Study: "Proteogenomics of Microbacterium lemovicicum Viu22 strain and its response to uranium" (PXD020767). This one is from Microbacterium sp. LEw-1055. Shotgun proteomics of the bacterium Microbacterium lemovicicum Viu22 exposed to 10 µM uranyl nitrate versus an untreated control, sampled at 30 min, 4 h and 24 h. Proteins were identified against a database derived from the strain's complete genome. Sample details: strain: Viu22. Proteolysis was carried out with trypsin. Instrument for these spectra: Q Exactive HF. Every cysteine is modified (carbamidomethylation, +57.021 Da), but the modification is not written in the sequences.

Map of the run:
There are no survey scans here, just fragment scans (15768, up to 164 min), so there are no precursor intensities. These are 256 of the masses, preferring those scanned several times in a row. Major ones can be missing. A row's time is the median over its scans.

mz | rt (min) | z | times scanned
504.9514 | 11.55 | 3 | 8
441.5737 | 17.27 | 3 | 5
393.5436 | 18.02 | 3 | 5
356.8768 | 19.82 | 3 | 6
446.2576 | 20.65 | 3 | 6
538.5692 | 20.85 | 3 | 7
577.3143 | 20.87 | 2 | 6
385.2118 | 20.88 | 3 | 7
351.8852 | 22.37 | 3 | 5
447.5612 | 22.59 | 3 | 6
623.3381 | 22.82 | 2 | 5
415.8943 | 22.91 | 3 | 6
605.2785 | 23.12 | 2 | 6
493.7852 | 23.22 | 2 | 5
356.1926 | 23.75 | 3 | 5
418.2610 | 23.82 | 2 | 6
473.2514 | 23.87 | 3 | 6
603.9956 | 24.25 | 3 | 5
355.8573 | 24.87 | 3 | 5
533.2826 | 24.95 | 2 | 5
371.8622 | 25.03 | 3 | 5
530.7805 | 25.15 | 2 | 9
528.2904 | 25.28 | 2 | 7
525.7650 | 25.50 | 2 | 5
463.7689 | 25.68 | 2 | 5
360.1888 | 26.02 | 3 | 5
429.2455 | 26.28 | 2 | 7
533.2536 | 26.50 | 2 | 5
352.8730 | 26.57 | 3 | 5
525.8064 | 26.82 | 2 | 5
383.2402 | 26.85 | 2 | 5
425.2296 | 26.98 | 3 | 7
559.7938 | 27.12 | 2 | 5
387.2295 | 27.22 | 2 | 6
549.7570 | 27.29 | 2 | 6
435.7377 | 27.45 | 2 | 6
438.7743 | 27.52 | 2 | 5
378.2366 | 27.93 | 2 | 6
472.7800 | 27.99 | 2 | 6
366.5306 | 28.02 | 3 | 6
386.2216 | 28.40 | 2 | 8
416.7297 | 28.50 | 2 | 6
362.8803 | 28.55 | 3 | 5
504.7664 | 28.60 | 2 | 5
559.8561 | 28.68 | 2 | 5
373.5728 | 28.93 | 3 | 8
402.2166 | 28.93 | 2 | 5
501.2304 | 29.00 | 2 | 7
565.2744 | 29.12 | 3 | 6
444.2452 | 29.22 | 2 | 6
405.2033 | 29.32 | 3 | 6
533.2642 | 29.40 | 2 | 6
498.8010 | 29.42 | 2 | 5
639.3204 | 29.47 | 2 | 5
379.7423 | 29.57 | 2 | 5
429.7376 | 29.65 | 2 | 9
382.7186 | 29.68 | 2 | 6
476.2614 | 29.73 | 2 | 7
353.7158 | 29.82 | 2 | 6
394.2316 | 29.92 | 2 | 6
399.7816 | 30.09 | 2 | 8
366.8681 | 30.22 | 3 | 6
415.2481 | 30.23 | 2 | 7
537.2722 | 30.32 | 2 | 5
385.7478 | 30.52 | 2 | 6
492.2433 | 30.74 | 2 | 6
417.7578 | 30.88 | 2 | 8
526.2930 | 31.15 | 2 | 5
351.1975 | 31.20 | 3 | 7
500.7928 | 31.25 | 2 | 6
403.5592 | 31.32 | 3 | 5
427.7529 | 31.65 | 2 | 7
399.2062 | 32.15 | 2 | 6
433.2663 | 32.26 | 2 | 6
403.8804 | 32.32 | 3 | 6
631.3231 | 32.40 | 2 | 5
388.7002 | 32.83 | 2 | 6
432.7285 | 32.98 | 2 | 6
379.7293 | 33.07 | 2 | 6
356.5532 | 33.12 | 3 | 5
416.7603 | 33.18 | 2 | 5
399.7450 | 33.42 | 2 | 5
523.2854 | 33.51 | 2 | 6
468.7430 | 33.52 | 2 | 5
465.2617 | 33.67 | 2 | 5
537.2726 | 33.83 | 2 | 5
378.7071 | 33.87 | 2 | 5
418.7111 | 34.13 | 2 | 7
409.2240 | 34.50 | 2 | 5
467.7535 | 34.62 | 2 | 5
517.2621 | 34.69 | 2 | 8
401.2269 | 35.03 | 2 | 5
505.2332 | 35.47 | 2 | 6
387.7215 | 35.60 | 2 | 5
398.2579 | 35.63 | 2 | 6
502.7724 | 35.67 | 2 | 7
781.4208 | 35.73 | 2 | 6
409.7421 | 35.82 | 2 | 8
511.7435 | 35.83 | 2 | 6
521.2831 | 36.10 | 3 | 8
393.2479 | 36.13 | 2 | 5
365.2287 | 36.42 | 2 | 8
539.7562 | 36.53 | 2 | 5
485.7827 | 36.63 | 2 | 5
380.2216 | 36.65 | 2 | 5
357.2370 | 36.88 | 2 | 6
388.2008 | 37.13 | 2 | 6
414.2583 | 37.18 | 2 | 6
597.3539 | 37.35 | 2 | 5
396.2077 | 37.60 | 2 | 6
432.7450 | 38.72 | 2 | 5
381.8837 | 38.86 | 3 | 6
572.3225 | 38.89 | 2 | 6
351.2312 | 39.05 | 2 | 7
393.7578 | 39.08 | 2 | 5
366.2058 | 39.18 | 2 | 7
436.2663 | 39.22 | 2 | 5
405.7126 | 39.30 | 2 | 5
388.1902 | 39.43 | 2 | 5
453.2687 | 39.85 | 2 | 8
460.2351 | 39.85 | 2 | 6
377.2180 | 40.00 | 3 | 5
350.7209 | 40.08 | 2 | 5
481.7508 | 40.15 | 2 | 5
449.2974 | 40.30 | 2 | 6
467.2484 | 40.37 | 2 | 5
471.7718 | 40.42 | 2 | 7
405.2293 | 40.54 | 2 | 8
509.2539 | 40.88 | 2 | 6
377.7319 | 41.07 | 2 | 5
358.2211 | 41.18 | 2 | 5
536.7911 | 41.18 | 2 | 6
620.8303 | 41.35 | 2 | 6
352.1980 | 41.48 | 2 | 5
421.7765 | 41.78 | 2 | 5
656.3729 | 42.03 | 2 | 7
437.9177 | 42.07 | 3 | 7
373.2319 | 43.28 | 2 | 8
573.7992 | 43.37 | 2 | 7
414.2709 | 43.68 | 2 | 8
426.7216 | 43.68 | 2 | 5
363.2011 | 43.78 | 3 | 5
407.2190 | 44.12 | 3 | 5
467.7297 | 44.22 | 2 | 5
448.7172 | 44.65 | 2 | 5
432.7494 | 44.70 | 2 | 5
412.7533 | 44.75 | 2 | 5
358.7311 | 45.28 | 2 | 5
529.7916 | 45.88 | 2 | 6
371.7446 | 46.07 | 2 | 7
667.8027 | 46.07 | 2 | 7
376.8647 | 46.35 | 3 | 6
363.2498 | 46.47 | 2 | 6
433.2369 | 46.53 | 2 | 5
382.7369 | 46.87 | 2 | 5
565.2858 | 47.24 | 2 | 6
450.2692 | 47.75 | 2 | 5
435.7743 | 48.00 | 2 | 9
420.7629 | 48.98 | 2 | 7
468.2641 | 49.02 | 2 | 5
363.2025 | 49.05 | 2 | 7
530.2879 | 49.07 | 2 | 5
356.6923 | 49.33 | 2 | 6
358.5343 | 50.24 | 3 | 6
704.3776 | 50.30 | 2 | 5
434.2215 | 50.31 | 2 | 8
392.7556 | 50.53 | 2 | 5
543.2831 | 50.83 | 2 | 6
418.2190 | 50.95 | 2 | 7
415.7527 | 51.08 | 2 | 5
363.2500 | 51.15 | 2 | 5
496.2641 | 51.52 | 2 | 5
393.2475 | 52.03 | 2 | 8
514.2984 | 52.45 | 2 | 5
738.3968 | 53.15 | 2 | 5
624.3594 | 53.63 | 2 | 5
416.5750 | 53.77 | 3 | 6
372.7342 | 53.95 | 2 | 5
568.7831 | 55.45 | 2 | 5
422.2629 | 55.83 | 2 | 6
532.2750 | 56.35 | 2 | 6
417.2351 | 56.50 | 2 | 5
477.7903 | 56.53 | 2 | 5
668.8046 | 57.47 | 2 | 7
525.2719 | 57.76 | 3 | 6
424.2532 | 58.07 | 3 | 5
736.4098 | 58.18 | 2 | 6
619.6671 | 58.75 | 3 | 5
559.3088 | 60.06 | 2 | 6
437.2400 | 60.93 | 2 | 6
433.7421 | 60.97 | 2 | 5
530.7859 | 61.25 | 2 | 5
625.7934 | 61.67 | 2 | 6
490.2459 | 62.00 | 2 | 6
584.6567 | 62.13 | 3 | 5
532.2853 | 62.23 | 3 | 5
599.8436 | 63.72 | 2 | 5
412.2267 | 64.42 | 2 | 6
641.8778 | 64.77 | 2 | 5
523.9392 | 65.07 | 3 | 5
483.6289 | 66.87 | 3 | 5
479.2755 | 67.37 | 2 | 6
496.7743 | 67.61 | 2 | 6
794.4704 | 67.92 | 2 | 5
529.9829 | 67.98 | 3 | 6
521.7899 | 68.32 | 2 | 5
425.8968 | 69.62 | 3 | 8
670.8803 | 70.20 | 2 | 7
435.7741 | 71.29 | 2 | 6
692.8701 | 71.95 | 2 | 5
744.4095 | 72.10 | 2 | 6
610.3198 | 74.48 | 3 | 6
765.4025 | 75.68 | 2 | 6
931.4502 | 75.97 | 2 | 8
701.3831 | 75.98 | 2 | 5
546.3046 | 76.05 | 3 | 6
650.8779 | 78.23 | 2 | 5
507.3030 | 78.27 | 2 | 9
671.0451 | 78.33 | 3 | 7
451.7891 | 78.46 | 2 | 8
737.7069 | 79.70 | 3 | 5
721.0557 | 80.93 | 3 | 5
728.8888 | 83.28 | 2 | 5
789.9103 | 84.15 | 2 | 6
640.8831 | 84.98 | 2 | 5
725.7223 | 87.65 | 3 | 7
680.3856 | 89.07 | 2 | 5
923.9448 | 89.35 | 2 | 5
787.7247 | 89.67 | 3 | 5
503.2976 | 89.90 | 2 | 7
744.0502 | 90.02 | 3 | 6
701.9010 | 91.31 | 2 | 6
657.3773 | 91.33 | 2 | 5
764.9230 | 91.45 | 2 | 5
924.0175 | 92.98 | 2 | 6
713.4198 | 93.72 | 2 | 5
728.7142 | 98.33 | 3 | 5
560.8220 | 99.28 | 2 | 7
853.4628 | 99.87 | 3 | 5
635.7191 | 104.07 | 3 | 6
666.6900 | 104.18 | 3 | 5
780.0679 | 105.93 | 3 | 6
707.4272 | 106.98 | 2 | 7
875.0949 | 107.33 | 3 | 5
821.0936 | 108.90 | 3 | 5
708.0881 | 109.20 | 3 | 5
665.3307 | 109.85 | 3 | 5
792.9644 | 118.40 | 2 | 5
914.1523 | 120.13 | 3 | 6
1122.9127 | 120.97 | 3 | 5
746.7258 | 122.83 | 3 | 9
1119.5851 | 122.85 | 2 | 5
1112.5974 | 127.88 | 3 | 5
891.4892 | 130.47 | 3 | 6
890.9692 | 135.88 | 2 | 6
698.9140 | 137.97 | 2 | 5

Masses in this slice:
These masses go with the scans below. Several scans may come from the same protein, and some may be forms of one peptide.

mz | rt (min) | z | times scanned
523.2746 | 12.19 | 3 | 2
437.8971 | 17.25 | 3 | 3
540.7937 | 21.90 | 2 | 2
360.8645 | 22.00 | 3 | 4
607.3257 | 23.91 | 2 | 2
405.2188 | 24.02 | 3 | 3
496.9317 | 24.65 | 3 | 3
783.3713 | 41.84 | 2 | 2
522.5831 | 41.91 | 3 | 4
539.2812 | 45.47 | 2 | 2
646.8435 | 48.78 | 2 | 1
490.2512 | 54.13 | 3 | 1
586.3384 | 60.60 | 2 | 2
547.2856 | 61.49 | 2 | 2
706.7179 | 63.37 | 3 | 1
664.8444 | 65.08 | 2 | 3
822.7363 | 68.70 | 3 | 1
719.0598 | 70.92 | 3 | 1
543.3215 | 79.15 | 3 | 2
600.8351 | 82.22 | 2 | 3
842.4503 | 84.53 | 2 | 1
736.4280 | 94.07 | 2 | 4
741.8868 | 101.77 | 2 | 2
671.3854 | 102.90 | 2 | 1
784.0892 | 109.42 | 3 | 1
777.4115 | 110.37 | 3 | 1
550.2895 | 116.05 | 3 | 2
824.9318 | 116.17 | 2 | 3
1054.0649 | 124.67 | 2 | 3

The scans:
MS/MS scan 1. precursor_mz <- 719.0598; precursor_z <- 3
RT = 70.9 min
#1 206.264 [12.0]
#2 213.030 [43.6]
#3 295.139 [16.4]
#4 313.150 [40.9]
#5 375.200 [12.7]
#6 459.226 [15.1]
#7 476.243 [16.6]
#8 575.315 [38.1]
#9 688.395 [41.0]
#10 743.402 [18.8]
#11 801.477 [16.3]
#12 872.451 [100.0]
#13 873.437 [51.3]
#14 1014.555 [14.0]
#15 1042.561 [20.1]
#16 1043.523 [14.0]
Identified fragments: 872.451 (b8), 688.395 (y7), 313.150 (int(PSQ)), 575.315 (y6), 1042.561 (b10), 743.402 (b7), 476.243 (y5), 295.139 (int(PSQ-H2O)), 801.477 (y8), 459.226 (y5-NH3), 1014.555 (a10), 375.200 (y4)
Proposed peptide: TLRDSGLEVAPSQIIVTNGGK
Chance of being right: 0.90

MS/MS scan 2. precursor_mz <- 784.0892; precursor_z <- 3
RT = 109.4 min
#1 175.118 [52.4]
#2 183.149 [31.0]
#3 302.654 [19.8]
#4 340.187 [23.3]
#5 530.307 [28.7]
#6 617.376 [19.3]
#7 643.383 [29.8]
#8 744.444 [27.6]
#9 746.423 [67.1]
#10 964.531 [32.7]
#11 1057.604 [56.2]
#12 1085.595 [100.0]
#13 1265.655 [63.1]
Identified fragments: 1085.595 (b9), 746.423 (b6), 1265.655 (y12), 1057.604 (a9), 175.118 (y1), 964.531 (y9), 643.383 (y6), 530.307 (y5), 744.444 (y7), 340.187 (int(IEP)), 617.376 (b5)
Proposed peptide: SRFIIEPLEPGFGYTIGNALR
Chance of being right: 0.90
Source protein: DNA-directed RNA polymerase subunit alpha (NMQ05_14460, A0ACD4B485, Microbacterium maritypicum)

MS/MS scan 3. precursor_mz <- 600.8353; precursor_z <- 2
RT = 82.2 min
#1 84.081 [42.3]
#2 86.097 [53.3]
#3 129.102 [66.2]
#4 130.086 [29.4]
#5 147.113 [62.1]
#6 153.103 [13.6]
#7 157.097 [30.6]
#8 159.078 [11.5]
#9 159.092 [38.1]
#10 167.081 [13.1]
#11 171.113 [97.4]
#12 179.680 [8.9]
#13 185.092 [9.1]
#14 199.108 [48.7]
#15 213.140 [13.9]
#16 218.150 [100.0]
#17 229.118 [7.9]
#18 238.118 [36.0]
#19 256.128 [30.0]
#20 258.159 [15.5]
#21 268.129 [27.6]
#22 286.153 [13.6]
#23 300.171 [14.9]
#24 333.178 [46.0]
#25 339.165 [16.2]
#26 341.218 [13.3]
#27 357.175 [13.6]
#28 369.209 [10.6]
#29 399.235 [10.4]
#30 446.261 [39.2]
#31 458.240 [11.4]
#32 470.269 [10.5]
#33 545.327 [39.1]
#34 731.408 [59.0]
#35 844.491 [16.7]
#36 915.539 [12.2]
Identified fragments: 218.150 (y2), 171.113 (a2), 129.102 (y1-H2O), 147.113 (y1), 731.408 (y6), 86.097 (imm. L/I), 199.108 (b2), 333.178 (y3), 84.081 (imm. K-NH3), 446.261 (y4), 545.327 (y5), 159.092 (imm. W), 238.118 (int(PSA-H2O)), 157.097 (int(PS-CO)), 256.128 (int(PSA)), 130.086 (y1-NH3), 268.129 (b3-H2O), 844.491 (y7), 339.165 (b4-H2O), 258.159 (int(WV-CO)), 300.171 (int(IW)), 357.175 (b4), 286.153 (int(WV)), 167.081 (int(PS-H2O)), 915.539 (y8), 159.078 (int(SA)), 458.240 (int(SAIW)), 470.269 (b5), 185.092 (int(PS)), 229.118 (int(ID))
Proposed peptide: TPSAIWVIDAK
Chance of being right: 0.99

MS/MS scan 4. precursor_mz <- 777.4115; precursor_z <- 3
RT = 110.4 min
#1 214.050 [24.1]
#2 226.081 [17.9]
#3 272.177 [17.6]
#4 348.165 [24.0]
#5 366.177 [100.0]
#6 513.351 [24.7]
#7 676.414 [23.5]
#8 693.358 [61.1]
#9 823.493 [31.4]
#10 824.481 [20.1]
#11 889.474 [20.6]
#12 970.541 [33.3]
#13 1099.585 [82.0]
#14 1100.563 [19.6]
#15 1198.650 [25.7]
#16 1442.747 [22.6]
Identified fragments: 366.177 (b3), 1099.585 (y8), 693.358 (b6), 970.541 (y7), 823.493 (y6), 1198.650 (y9), 513.351 (y4), 348.165 (b3-H2O), 676.414 (y5), 889.474 (b8)
Proposed peptide: DLHVIDPVNEVEFFYLRPK
Chance of being right: 0.99

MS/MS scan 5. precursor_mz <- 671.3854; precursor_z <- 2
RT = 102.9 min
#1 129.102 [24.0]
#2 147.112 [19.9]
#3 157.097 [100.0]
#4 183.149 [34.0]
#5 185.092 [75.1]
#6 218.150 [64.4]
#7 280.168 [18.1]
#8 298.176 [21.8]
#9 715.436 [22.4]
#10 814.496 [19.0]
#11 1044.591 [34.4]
Identified fragments: 157.097 (a2), 185.092 (b2), 218.150 (y2), 1044.591 (y10), 129.102 (y1-H2O), 715.436 (y7), 298.176 (b3), 147.112 (y1), 814.496 (y8), 280.168 (b3-H2O)
Proposed peptide: SPLTEVGVLLDAK
Chance of being right: 0.99
Source protein: Multidrug ABC transporter ATP-binding protein (MTE01_24370, A0A4Y3QMZ7, Microbacterium testaceum)

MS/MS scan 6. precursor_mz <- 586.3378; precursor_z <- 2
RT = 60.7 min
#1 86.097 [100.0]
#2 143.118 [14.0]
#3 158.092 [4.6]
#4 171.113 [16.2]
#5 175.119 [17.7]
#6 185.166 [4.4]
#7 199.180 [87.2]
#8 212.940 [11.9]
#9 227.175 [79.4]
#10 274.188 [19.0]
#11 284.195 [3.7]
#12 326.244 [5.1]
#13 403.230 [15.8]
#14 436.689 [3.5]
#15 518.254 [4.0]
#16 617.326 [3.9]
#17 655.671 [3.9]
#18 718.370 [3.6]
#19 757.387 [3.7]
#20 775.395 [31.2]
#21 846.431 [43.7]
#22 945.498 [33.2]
Identified fragments: 86.097 (imm. L/I), 199.180 (a2), 227.175 (b2), 846.431 (y8), 945.498 (y9), 775.395 (y7), 274.188 (y2), 175.119 (y1), 171.113 (int(VA)), 403.230 (y3), 143.118 (int(VA-CO)), 326.244 (b3), 158.092 (y1-NH3), 518.254 (y4), 617.326 (y5), 284.195 (int(LVA)), 757.387 (y7-H2O), 718.370 (y6)
Proposed peptide: LLVAGTVDEVR
Chance of being right: 0.99

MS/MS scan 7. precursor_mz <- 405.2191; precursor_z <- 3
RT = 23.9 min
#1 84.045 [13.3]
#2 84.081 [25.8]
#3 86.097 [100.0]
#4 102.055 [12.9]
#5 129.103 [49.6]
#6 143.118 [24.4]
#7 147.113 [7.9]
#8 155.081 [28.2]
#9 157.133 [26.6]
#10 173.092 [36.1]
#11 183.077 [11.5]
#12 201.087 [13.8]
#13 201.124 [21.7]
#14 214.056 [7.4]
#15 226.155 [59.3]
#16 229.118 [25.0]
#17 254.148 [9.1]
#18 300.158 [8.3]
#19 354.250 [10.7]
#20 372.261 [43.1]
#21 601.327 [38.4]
Identified fragments: 86.097 (imm. L/I), 226.155 (int(PK)), 129.103 (y1-H2O), 372.261 (y3), 601.327 (y6), 173.092 (a2), 84.081 (imm. K-NH3), 229.118 (int(VE)), 201.124 (int(VE-CO)), 201.087 (b2), 84.045 (imm. E-H2O), 102.055 (a1), 183.077 (b2-H2O), 354.250 (y3-H2O), 300.158 (b3), 147.113 (y1)
Proposed peptide: EAVEALGGDPKK
Chance of being right: 0.90

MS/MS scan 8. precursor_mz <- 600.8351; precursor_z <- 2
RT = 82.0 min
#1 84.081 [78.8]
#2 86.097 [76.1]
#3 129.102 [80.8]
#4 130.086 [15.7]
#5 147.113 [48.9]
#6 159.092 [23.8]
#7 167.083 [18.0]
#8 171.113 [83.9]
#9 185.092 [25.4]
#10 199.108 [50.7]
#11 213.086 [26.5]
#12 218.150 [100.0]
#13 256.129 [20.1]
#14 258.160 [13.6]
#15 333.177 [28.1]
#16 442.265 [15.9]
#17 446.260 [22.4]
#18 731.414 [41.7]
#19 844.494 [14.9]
The same precursor as scan 3 and at about the same time. The peaks in common include that scan's b2, y1, y2, y3, y4, y6 and y7.
Identified fragments: 218.150 (y2), 171.113 (a2), 129.102 (y1-H2O), 84.081 (imm. K-NH3), 86.097 (imm. L/I), 199.108 (b2), 147.113 (y1), 731.414 (y6), 333.177 (y3), 185.092 (int(PS)), 159.092 (imm. W), 446.260 (y4), 256.129 (int(PSA)), 167.083 (int(PS-H2O)), 130.086 (y1-NH3), 844.494 (y7)
Proposed peptide: TPSAIWVIDAK
Chance of being right: 0.99

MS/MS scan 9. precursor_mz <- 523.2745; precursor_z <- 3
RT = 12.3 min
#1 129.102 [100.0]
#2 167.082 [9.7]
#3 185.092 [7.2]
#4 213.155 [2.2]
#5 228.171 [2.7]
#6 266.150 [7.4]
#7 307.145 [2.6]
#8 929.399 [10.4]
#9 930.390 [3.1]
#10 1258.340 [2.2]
Identified fragments: 129.102 (y1-H2O), 929.399 (y7), 228.171 (b2), 307.145 (y2)
Proposed peptide: VKPSVKPICDHCK
Chance of being right: 0.90

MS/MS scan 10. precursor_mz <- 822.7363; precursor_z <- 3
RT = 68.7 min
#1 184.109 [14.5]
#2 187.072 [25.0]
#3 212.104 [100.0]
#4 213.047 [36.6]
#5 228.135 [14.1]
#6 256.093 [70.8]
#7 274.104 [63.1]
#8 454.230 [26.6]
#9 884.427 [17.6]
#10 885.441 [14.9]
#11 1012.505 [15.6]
Identified fragments: 212.104 (int(PN)), 256.093 (b3-H2O), 274.104 (b3), 454.230 (int(PNLE)), 187.072 (b2), 884.427 (y10), 1012.505 (y11), 885.441 (y18²⁺), 184.109 (int(PN-CO)), 228.135 (int(NL))
Proposed peptide: ADSVPNLEIETGDIQGAGHASATGR
Chance of being right: 0.60
Not ruled out: something unlisted, probability 0.40

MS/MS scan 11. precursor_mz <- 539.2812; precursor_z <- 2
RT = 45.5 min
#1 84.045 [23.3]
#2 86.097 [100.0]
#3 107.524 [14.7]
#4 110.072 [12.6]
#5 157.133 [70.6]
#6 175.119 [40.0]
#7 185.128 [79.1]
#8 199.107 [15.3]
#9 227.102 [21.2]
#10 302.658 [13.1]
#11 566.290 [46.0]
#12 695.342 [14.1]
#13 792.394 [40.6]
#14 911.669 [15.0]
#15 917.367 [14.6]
Identified fragments: 86.097 (imm. L/I), 185.128 (b2), 157.133 (a2), 566.290 (y4), 792.394 (y6), 175.119 (y1), 84.045 (imm. E-H2O), 227.102 (int(PE)), 199.107 (int(TP)), 695.342 (y5)
Proposed peptide: LATPEVYER
Chance of being right: 0.99

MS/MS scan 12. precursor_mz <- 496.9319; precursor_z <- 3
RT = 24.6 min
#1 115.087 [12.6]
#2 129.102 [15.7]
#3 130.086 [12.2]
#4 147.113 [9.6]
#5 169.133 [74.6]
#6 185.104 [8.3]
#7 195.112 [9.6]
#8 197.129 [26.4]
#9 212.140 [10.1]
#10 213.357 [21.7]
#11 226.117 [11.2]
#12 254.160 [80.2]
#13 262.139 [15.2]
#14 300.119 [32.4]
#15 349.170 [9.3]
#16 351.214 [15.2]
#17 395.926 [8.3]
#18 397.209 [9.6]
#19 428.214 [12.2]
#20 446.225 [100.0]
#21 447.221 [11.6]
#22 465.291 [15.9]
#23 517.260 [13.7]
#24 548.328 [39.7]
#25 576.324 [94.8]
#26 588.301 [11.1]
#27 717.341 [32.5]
Identified fragments: 446.225 (y4), 576.324 (b5), 254.160 (b2), 169.133 (int(PV-CO)), 548.328 (a5), 717.341 (y7), 300.119 (int(PSD)), 197.129 (int(PV)), 129.102 (y1-H2O), 351.214 (b3), 262.139 (y2), 517.260 (y5), 428.214 (y4-H2O), 130.086 (y1-NH3), 226.117 (int(PQ)), 588.301 (y6), 195.112 (int(PP)), 397.209 (int(PVEA)), 147.113 (y1), 349.170 (y3)
Proposed peptide: PRPPQPVEAAPSDK
Chance of being right: 0.99

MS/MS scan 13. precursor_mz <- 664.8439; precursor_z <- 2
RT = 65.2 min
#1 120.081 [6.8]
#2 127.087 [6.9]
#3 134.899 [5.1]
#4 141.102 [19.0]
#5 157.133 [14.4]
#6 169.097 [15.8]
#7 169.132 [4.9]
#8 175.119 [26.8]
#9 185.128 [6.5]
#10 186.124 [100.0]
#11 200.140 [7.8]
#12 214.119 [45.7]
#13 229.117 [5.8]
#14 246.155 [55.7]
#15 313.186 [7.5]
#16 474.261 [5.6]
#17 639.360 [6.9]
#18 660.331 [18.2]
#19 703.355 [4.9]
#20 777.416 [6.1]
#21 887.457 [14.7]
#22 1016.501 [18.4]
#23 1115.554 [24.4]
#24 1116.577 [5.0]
Identified fragments: 186.124 (a2), 246.155 (y2), 214.119 (b2), 175.119 (y1), 1016.501 (y9), 660.331 (y6), 887.457 (y8), 313.186 (b3), 229.117 (int(VE)), 474.261 (y4)
Proposed peptide: NVVENLGEIDAR
Chance of being right: 0.99

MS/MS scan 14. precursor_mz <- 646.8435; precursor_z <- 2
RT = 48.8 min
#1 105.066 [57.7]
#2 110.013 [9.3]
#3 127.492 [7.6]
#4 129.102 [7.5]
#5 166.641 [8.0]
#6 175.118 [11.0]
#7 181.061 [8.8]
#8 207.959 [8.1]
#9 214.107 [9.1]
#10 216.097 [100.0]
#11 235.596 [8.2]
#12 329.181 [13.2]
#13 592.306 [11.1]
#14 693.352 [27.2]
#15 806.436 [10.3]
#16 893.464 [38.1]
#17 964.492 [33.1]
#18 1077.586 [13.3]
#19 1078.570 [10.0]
Identified fragments: 216.097 (b2), 893.464 (y9), 693.352 (y7), 1077.586 (y11), 329.181 (b3), 592.306 (y6), 175.118 (y1), 806.436 (y8)
Proposed peptide: SQLASLTSGSVSR
Chance of being right: 0.99

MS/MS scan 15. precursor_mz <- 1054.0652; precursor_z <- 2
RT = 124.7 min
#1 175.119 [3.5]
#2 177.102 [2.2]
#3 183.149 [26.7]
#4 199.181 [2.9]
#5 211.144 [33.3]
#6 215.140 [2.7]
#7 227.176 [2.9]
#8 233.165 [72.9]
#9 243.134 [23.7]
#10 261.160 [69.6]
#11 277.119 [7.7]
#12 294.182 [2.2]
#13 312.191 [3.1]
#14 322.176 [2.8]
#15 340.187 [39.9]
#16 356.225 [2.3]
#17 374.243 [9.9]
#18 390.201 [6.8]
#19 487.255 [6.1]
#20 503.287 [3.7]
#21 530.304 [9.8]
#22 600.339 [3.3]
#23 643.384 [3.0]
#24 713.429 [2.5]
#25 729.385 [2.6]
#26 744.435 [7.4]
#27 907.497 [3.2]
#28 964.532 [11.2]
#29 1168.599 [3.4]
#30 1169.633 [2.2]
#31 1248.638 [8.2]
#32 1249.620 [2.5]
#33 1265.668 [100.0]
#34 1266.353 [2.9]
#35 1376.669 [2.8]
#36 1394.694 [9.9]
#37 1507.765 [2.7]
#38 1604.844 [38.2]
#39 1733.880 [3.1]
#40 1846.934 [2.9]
Relative to scan 2, this peptide measures about 243.13 Da lighter. Shared peaks include scan 2's y1, y5, y6, y7, y9 and y12. Shifted by that mass: scan 2's b5 to 374.243 (b3 here), b6 to 503.287 (b4 here).
Identified fragments: 1265.668 (y12), 233.165 (a2), 261.160 (b2), 340.187 (int(IEP)), 1604.844 (y15), 211.144 (int(PL)), 183.149 (int(PL-CO)), 243.134 (int(IE)), 964.532 (y9), 1394.694 (y13), 374.243 (b3), 530.304 (y5), 1248.638 (y12-NH3), 744.435 (y7), 503.287 (b4), 175.119 (y1), 1168.599 (y11), 600.339 (b5), 907.497 (y8), 1733.880 (y16), 643.384 (y6), 199.181 (int(II-CO)), 227.176 (int(II)), 322.176 (int(IEP-H2O)), 215.140 (int(TI)), 713.429 (b6)
Proposed peptide: FIIEPLEPGFGYTIGNALR
Chance of being right: 0.99
Source protein: DNA-directed RNA polymerase subunit alpha (NMQ05_14460, A0ACD4B485, Microbacterium maritypicum)

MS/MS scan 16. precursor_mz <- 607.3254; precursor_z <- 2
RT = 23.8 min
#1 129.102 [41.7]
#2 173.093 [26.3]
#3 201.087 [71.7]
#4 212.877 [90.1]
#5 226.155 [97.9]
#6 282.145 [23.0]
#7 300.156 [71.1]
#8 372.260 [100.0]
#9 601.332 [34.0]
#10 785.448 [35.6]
The same neutral mass as scan 7, in a different charge state and at about the same time. Recurring here: that scan's b2, b3, y3 and y6.
Identified fragments: 372.260 (y3), 226.155 (int(PK)), 201.087 (b2), 300.156 (b3), 129.102 (y1-H2O), 785.448 (y8), 601.332 (y6), 173.093 (a2), 282.145 (b3-H2O)
Proposed peptide: EAVEALGGDPKK
Chance of being right: 0.90

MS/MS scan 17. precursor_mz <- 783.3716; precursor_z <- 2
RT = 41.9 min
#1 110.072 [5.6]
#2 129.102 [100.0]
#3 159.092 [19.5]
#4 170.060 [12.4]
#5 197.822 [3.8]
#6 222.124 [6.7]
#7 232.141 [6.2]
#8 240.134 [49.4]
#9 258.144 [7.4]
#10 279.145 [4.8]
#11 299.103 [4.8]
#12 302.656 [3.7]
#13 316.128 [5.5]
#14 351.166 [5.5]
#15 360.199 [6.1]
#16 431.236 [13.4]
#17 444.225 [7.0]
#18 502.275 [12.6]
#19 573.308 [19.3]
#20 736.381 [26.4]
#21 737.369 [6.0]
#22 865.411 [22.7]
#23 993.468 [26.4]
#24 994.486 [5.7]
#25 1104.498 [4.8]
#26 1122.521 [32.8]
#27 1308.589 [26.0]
Identified fragments: 240.134 (b2-H2O), 1122.521 (y10), 736.381 (y7), 993.468 (y9), 1308.589 (y11), 865.411 (y8), 159.092 (imm. W), 573.308 (y6), 431.236 (y4), 502.275 (y5), 258.144 (b2), 444.225 (b3), 232.141 (y2), 360.199 (y3), 316.128 (int(WE)), 1104.498 (y10-H2O)
Proposed peptide: EKWEQEYAAAQGR
Chance of being right: 0.99

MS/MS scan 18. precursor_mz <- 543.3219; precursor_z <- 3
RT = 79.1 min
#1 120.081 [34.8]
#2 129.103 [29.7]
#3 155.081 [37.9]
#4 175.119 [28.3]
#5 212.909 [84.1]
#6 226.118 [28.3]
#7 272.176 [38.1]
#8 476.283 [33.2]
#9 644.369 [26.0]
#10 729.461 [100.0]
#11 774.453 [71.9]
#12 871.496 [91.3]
Identified fragments: 871.496 (y9), 774.453 (y8), 155.081 (int(PG)), 476.283 (y4), 175.119 (y1), 226.118 (int(PGA)), 644.369 (b6)
Proposed peptide: RSLLSSIPGAAVTSIR
Chance of being right: 0.90
Source protein: a variant or close relative of DNA-directed RNA polymerase subunit alpha (NMQ05_14460, A0ACD4B485, Microbacterium maritypicum)

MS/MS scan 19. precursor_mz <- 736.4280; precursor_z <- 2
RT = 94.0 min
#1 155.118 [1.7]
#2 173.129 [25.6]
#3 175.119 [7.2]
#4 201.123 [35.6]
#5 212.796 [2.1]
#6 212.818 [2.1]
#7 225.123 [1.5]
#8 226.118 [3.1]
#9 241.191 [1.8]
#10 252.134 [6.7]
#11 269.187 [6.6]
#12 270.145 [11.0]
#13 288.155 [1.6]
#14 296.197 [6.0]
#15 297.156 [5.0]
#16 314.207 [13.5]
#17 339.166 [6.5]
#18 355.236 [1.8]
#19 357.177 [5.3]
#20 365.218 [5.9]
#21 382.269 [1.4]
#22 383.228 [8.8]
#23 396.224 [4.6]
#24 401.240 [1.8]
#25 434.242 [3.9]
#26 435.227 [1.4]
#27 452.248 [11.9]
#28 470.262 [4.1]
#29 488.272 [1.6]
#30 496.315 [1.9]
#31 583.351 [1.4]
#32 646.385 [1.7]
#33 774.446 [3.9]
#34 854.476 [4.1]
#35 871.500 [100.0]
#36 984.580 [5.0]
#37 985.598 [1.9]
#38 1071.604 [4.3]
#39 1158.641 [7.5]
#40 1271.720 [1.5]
Against scan 18, this peptide measures about 156.10 Da lighter. The peaks in common include scan 18's y1, y8 and y9. Moved by the same mass: that scan's b6 to 488.272 (b5 here).
Identified fragments: 871.500 (y9), 201.123 (b2), 173.129 (a2), 314.207 (b3), 270.145 (int(LSS-H2O)), 383.228 (b4-H2O), 1158.641 (y12), 175.119 (y1), 296.197 (b3-H2O), 297.156 (int(PGAA)), 984.580 (y10), 396.224 (int(PGAAV)), 1071.604 (y11), 470.262 (b5-H2O), 854.476 (y9-NH3), 774.446 (y8), 226.118 (int(PGA)), 401.240 (b4), 646.385 (y6), 488.272 (b5), 288.155 (int(LSS)), 1271.720 (y13), 583.351 (b6-H2O)
Proposed peptide: SLLSSIPGAAVTSIR
Chance of being right: 0.99
Source protein: a variant or close relative of DNA-directed RNA polymerase subunit alpha (NMQ05_14460, A0ACD4B485, Microbacterium maritypicum)

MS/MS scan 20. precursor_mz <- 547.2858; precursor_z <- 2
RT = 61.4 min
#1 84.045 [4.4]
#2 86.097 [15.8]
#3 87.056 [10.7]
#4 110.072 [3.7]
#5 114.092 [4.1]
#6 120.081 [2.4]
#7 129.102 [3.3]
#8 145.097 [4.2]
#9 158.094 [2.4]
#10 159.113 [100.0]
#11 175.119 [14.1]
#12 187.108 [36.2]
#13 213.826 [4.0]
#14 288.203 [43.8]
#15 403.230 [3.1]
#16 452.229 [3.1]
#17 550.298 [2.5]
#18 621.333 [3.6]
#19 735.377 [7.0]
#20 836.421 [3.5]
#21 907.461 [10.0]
Identified fragments: 159.113 (a2), 288.203 (y2), 187.108 (b2), 86.097 (imm. L/I), 175.119 (y1), 87.056 (imm. N), 907.461 (y8), 735.377 (y6), 621.333 (y5), 836.421 (y7), 403.230 (y3), 550.298 (y4), 158.094 (y1-NH3), 120.081 (imm. F)
Proposed peptide: SVATNAFDLR
Chance of being right: 0.99

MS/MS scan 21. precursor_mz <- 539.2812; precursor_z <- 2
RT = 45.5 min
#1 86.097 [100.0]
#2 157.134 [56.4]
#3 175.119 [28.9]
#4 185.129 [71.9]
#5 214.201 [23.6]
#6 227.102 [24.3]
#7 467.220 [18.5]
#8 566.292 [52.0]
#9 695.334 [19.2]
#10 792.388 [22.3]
The same precursor as scan 11 and at about the same time. Recurring here: scan 11's b2, y1, y4, y5 and y6.
Identified fragments: 86.097 (imm. L/I), 185.129 (b2), 157.134 (a2), 566.292 (y4), 175.119 (y1), 227.102 (int(PE)), 792.388 (y6), 695.334 (y5), 467.220 (y3)
Proposed peptide: LATPEVYER
Chance of being right: 0.99

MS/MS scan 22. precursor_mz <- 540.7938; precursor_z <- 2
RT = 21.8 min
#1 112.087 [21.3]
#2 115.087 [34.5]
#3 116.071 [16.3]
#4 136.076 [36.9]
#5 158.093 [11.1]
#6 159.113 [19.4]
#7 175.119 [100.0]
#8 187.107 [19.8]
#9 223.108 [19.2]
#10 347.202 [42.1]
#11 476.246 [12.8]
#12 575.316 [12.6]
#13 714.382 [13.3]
Identified fragments: 175.119 (y1), 347.202 (y3), 136.076 (imm. Y), 112.087 (imm. R-NH3), 187.107 (b2), 159.113 (a2), 714.382 (y6-NH3), 476.246 (y4), 575.316 (y5), 158.093 (y1-NH3)
Proposed peptide: VSYRVEATR
Chance of being right: 0.99
Source protein: a variant or close relative of DNA-directed RNA polymerase subunit alpha (NMQ05_14460, A0ACD4B485, Microbacterium maritypicum)

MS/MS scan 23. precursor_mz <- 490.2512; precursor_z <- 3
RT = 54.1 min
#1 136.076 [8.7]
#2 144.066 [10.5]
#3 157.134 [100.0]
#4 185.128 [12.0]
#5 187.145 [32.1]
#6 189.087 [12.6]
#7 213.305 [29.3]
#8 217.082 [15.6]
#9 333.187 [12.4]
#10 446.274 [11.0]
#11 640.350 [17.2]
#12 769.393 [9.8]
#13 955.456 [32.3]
Identified fragments: 157.134 (a2), 955.456 (y9), 640.350 (y6), 217.082 (int(DT)), 189.087 (int(DT-CO)), 333.187 (y3), 185.128 (b2), 446.274 (y4), 769.393 (y7)
Proposed peptide: ALDTLDAEGHLTGR
Chance of being right: 0.90

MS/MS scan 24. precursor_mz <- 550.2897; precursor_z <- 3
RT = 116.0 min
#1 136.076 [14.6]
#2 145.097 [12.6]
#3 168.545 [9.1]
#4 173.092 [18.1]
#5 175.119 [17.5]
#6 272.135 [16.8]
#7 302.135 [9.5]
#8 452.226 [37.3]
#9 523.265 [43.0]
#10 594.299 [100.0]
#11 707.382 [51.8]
Identified fragments: 594.299 (y5), 707.382 (y6), 523.265 (y4), 452.226 (y3), 173.092 (b2), 175.119 (y1), 272.135 (y2-NH3), 136.076 (imm. Y), 145.097 (a2), 302.135 (b3)
Proposed peptide: TAEEIADVLLAAYNR
Chance of being right: 0.99

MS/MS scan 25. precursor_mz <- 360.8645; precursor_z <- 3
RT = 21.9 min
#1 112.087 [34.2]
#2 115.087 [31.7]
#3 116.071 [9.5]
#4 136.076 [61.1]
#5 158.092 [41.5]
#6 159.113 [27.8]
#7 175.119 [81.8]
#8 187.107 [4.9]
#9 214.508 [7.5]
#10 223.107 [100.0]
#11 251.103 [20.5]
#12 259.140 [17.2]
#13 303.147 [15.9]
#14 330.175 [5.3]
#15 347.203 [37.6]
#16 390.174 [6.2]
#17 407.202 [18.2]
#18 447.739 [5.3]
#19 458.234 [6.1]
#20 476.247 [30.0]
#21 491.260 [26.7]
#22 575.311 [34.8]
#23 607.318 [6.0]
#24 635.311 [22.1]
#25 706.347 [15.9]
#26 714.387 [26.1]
The same neutral mass as scan 22, in a different charge state and at about the same time. The peaks in common include that scan's b2, y1, y3, y4 and y5.
Identified fragments: 223.107 (int(SY-CO)), 175.119 (y1), 136.076 (imm. Y), 158.092 (y1-NH3), 347.203 (y3), 575.311 (y5), 112.087 (imm. R-NH3), 476.247 (y4), 159.113 (a2), 491.260 (y8²⁺), 714.387 (y6-NH3), 251.103 (int(SY)), 407.202 (int(SYR)), 259.140 (y2-NH3), 458.234 (y4-H2O), 447.739 (y7²⁺), 330.175 (y3-NH3), 187.107 (b2)
Proposed peptide: VSYRVEATR
Chance of being right: 0.99
Source protein: a variant or close relative of DNA-directed RNA polymerase subunit alpha (NMQ05_14460, A0ACD4B485, Microbacterium maritypicum)

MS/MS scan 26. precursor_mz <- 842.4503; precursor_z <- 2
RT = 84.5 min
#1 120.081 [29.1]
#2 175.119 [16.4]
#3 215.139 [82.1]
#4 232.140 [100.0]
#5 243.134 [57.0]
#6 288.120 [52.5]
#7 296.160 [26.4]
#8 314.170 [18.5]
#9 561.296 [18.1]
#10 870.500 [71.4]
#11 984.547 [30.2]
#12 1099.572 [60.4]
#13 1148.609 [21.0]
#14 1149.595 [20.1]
Identified fragments: 232.140 (y2), 215.139 (a2), 870.500 (y8), 1099.572 (y10), 243.134 (b2), 984.547 (y9), 296.160 (b3-H2O), 314.170 (b3), 561.296 (y5), 175.119 (y1)
Proposed peptide: ELAATVDNPVITLDGR
Chance of being right: 0.99

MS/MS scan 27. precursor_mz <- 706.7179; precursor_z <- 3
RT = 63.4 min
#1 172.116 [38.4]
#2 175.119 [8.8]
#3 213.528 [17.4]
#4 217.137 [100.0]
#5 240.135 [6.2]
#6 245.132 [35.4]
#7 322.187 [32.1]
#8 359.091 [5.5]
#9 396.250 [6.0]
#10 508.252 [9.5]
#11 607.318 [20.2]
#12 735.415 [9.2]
Identified fragments: 217.137 (a2), 245.132 (b2), 322.187 (y2), 607.318 (y5), 508.252 (y4), 735.415 (y6), 175.119 (y1)
Proposed peptide: MLIAQRPTLTEEKVGEFR
Chance of being right: 0.90
Source protein: a variant or close relative of DNA-directed RNA polymerase subunit alpha (NMQ05_14460, A0ACD4B485, Microbacterium maritypicum)

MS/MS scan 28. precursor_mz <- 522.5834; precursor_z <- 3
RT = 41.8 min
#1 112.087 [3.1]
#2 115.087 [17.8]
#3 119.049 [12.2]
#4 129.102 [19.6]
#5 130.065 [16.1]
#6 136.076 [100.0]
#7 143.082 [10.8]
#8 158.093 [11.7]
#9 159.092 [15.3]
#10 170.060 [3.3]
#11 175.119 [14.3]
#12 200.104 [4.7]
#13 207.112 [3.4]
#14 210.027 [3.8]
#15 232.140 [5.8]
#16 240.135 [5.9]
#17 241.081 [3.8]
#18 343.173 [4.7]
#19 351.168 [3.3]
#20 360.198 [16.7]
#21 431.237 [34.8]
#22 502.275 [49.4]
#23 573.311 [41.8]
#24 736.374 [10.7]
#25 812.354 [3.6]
The same neutral mass as scan 17, at another charge and at about the same time. Recurring here: that scan's y2, y3, y4, y5, y6 and y7.
Identified fragments: 136.076 (imm. Y), 502.275 (y5), 573.311 (y6), 431.237 (y4), 115.087 (int(AA-CO)), 360.198 (y3), 159.092 (imm. W), 175.119 (y1), 158.093 (y1-NH3), 143.082 (int(AA)), 736.374 (y7), 240.135 (b2-H2O), 232.140 (y2), 343.173 (y3-NH3), 200.104 (int(AQ)), 812.354 (b6-H2O), 351.168 (b5²⁺), 112.087 (imm. R-NH3)
Proposed peptide: EKWEQEYAAAQGR
Chance of being right: 0.99

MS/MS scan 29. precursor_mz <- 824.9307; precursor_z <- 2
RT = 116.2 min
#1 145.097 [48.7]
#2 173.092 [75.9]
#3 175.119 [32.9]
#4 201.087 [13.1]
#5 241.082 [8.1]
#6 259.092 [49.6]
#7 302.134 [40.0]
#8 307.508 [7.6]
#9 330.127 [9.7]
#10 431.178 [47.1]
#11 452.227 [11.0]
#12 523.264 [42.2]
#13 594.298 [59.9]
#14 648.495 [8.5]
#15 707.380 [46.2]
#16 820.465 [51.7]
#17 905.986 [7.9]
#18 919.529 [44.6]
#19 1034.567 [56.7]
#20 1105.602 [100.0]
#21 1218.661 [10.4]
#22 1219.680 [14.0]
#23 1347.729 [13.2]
The same neutral mass as scan 24, at another charge and at about the same time. Recurring here: that scan's b2, b3, y1, y3, y4, y5 and y6.
Identified fragments: 1105.602 (y10), 173.092 (b2), 594.298 (y5), 1034.567 (y9), 820.465 (y7), 259.092 (int(EE)), 145.097 (a2), 431.178 (b4), 707.380 (y6), 919.529 (y8), 523.264 (y4), 302.134 (b3), 175.119 (y1), 1347.729 (y12), 201.087 (int(AE)), 452.227 (y3), 1218.661 (y11), 330.127 (int(AEE)), 241.082 (int(EE-H2O))
Proposed peptide: TAEEIADVLLAAYNR
Chance of being right: 0.99

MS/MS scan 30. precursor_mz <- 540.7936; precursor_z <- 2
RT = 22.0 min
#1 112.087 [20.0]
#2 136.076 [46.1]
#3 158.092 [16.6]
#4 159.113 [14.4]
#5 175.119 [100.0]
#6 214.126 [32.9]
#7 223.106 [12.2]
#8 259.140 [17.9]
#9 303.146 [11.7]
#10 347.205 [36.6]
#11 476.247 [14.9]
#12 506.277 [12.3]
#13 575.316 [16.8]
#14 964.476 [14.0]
Same precursor as scan 22 and at about the same time. The peaks in common include that scan's y1, y3, y4 and y5.
Identified fragments: 175.119 (y1), 136.076 (imm. Y), 347.205 (y3), 112.087 (imm. R-NH3), 259.140 (y2-NH3), 575.316 (y5), 158.092 (y1-NH3), 476.247 (y4), 159.113 (a2), 964.476 (y8-NH3), 506.277 (b4)
Proposed peptide: VSYRVEATR
Chance of being right: 0.99
Source protein: a variant or close relative of DNA-directed RNA polymerase subunit alpha (NMQ05_14460, A0ACD4B485, Microbacterium maritypicum)

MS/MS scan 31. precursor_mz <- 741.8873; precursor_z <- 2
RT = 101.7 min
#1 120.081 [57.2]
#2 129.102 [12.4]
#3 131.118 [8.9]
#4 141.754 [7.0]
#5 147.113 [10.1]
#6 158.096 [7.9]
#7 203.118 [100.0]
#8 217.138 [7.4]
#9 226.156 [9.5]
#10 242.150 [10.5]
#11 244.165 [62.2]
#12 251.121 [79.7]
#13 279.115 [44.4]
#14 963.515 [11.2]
Identified fragments: 251.121 (a2), 244.165 (y2), 120.081 (imm. F), 279.115 (b2), 129.102 (y1-H2O), 963.515 (y9), 242.150 (int(LQ)), 147.113 (y1), 226.156 (y2-H2O)
Proposed peptide: FMLQDSIGTFVPK
Chance of being right: 0.90

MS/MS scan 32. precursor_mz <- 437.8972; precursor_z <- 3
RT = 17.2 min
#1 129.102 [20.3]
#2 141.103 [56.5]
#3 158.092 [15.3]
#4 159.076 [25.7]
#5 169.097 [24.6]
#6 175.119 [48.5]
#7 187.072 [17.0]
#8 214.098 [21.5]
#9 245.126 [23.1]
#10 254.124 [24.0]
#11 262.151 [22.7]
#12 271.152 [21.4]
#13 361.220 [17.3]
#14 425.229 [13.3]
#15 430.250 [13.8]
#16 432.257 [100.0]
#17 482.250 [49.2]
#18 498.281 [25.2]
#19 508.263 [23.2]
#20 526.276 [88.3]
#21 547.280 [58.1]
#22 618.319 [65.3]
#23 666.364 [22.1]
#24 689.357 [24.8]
Identified fragments: 432.257 (y4), 526.276 (b5), 618.319 (y6), 547.280 (y5), 141.103 (int(PA-CO)), 175.119 (y1), 159.076 (int(GT)), 498.281 (a5), 689.357 (y7), 169.097 (int(PA)), 254.124 (b2-NH3), 508.263 (b5-H2O), 245.126 (y2-NH3), 262.151 (y2), 271.152 (b2), 361.220 (y3), 187.072 (int(AD)), 158.092 (y1-NH3), 425.229 (b4)
Proposed peptide: NRPGTPAADAVSR
Chance of being right: 0.99

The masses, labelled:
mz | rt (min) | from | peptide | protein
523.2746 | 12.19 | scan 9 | VKPSVKPICDHCK | -
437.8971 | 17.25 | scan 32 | NRPGTPAADAVSR | -
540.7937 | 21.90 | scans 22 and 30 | VSYRVEATR | a variant or close relative of DNA-directed RNA polymerase subunit alpha (A0ACD4B485)
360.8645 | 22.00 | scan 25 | VSYRVEATR | a variant or close relative of DNA-directed RNA polymerase subunit alpha (A0ACD4B485)
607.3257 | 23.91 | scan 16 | EAVEALGGDPKK | -
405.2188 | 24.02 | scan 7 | EAVEALGGDPKK | -
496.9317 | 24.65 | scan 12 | PRPPQPVEAAPSDK | -
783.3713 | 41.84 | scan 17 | EKWEQEYAAAQGR | -
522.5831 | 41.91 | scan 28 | EKWEQEYAAAQGR | -
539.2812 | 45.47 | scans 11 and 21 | LATPEVYER | -
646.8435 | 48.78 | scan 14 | SQLASLTSGSVSR | -
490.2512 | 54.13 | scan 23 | ALDTLDAEGHLTGR | -
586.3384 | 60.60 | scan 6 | LLVAGTVDEVR | -
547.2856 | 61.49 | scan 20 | SVATNAFDLR | -
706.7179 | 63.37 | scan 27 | MLIAQRPTLTEEKVGEFR | a variant or close relative of DNA-directed RNA polymerase subunit alpha (A0ACD4B485)
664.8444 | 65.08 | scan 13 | NVVENLGEIDAR | -
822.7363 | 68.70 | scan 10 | ADSVPNLEIETGDIQGAGHASATGR (uncertain) | -
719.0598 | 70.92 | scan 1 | TLRDSGLEVAPSQIIVTNGGK | -
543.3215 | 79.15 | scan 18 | RSLLSSIPGAAVTSIR | a variant or close relative of DNA-directed RNA polymerase subunit alpha (A0ACD4B485)
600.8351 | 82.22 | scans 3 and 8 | TPSAIWVIDAK | -
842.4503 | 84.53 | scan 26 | ELAATVDNPVITLDGR | -
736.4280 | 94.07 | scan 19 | SLLSSIPGAAVTSIR | a variant or close relative of DNA-directed RNA polymerase subunit alpha (A0ACD4B485)
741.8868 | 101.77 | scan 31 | FMLQDSIGTFVPK | -
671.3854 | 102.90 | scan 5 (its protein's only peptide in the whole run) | SPLTEVGVLLDAK | Multidrug ABC transporter ATP-binding protein (A0A4Y3QMZ7) (rests on one peptide)
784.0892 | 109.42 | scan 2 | SRFIIEPLEPGFGYTIGNALR | DNA-directed RNA polymerase subunit alpha (A0ACD4B485)
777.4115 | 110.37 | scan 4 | DLHVIDPVNEVEFFYLRPK | -
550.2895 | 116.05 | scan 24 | TAEEIADVLLAAYNR | -
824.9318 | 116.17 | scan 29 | TAEEIADVLLAAYNR | -
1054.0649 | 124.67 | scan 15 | FIIEPLEPGFGYTIGNALR | DNA-directed RNA polymerase subunit alpha (A0ACD4B485)

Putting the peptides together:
- Scans 2, 15, 18, 19, 22, 25, 27 and 30: 6 peptides of DNA-directed RNA polymerase subunit alpha (NMQ05_14460, A0ACD4B485, Microbacterium maritypicum) or of its close relatives.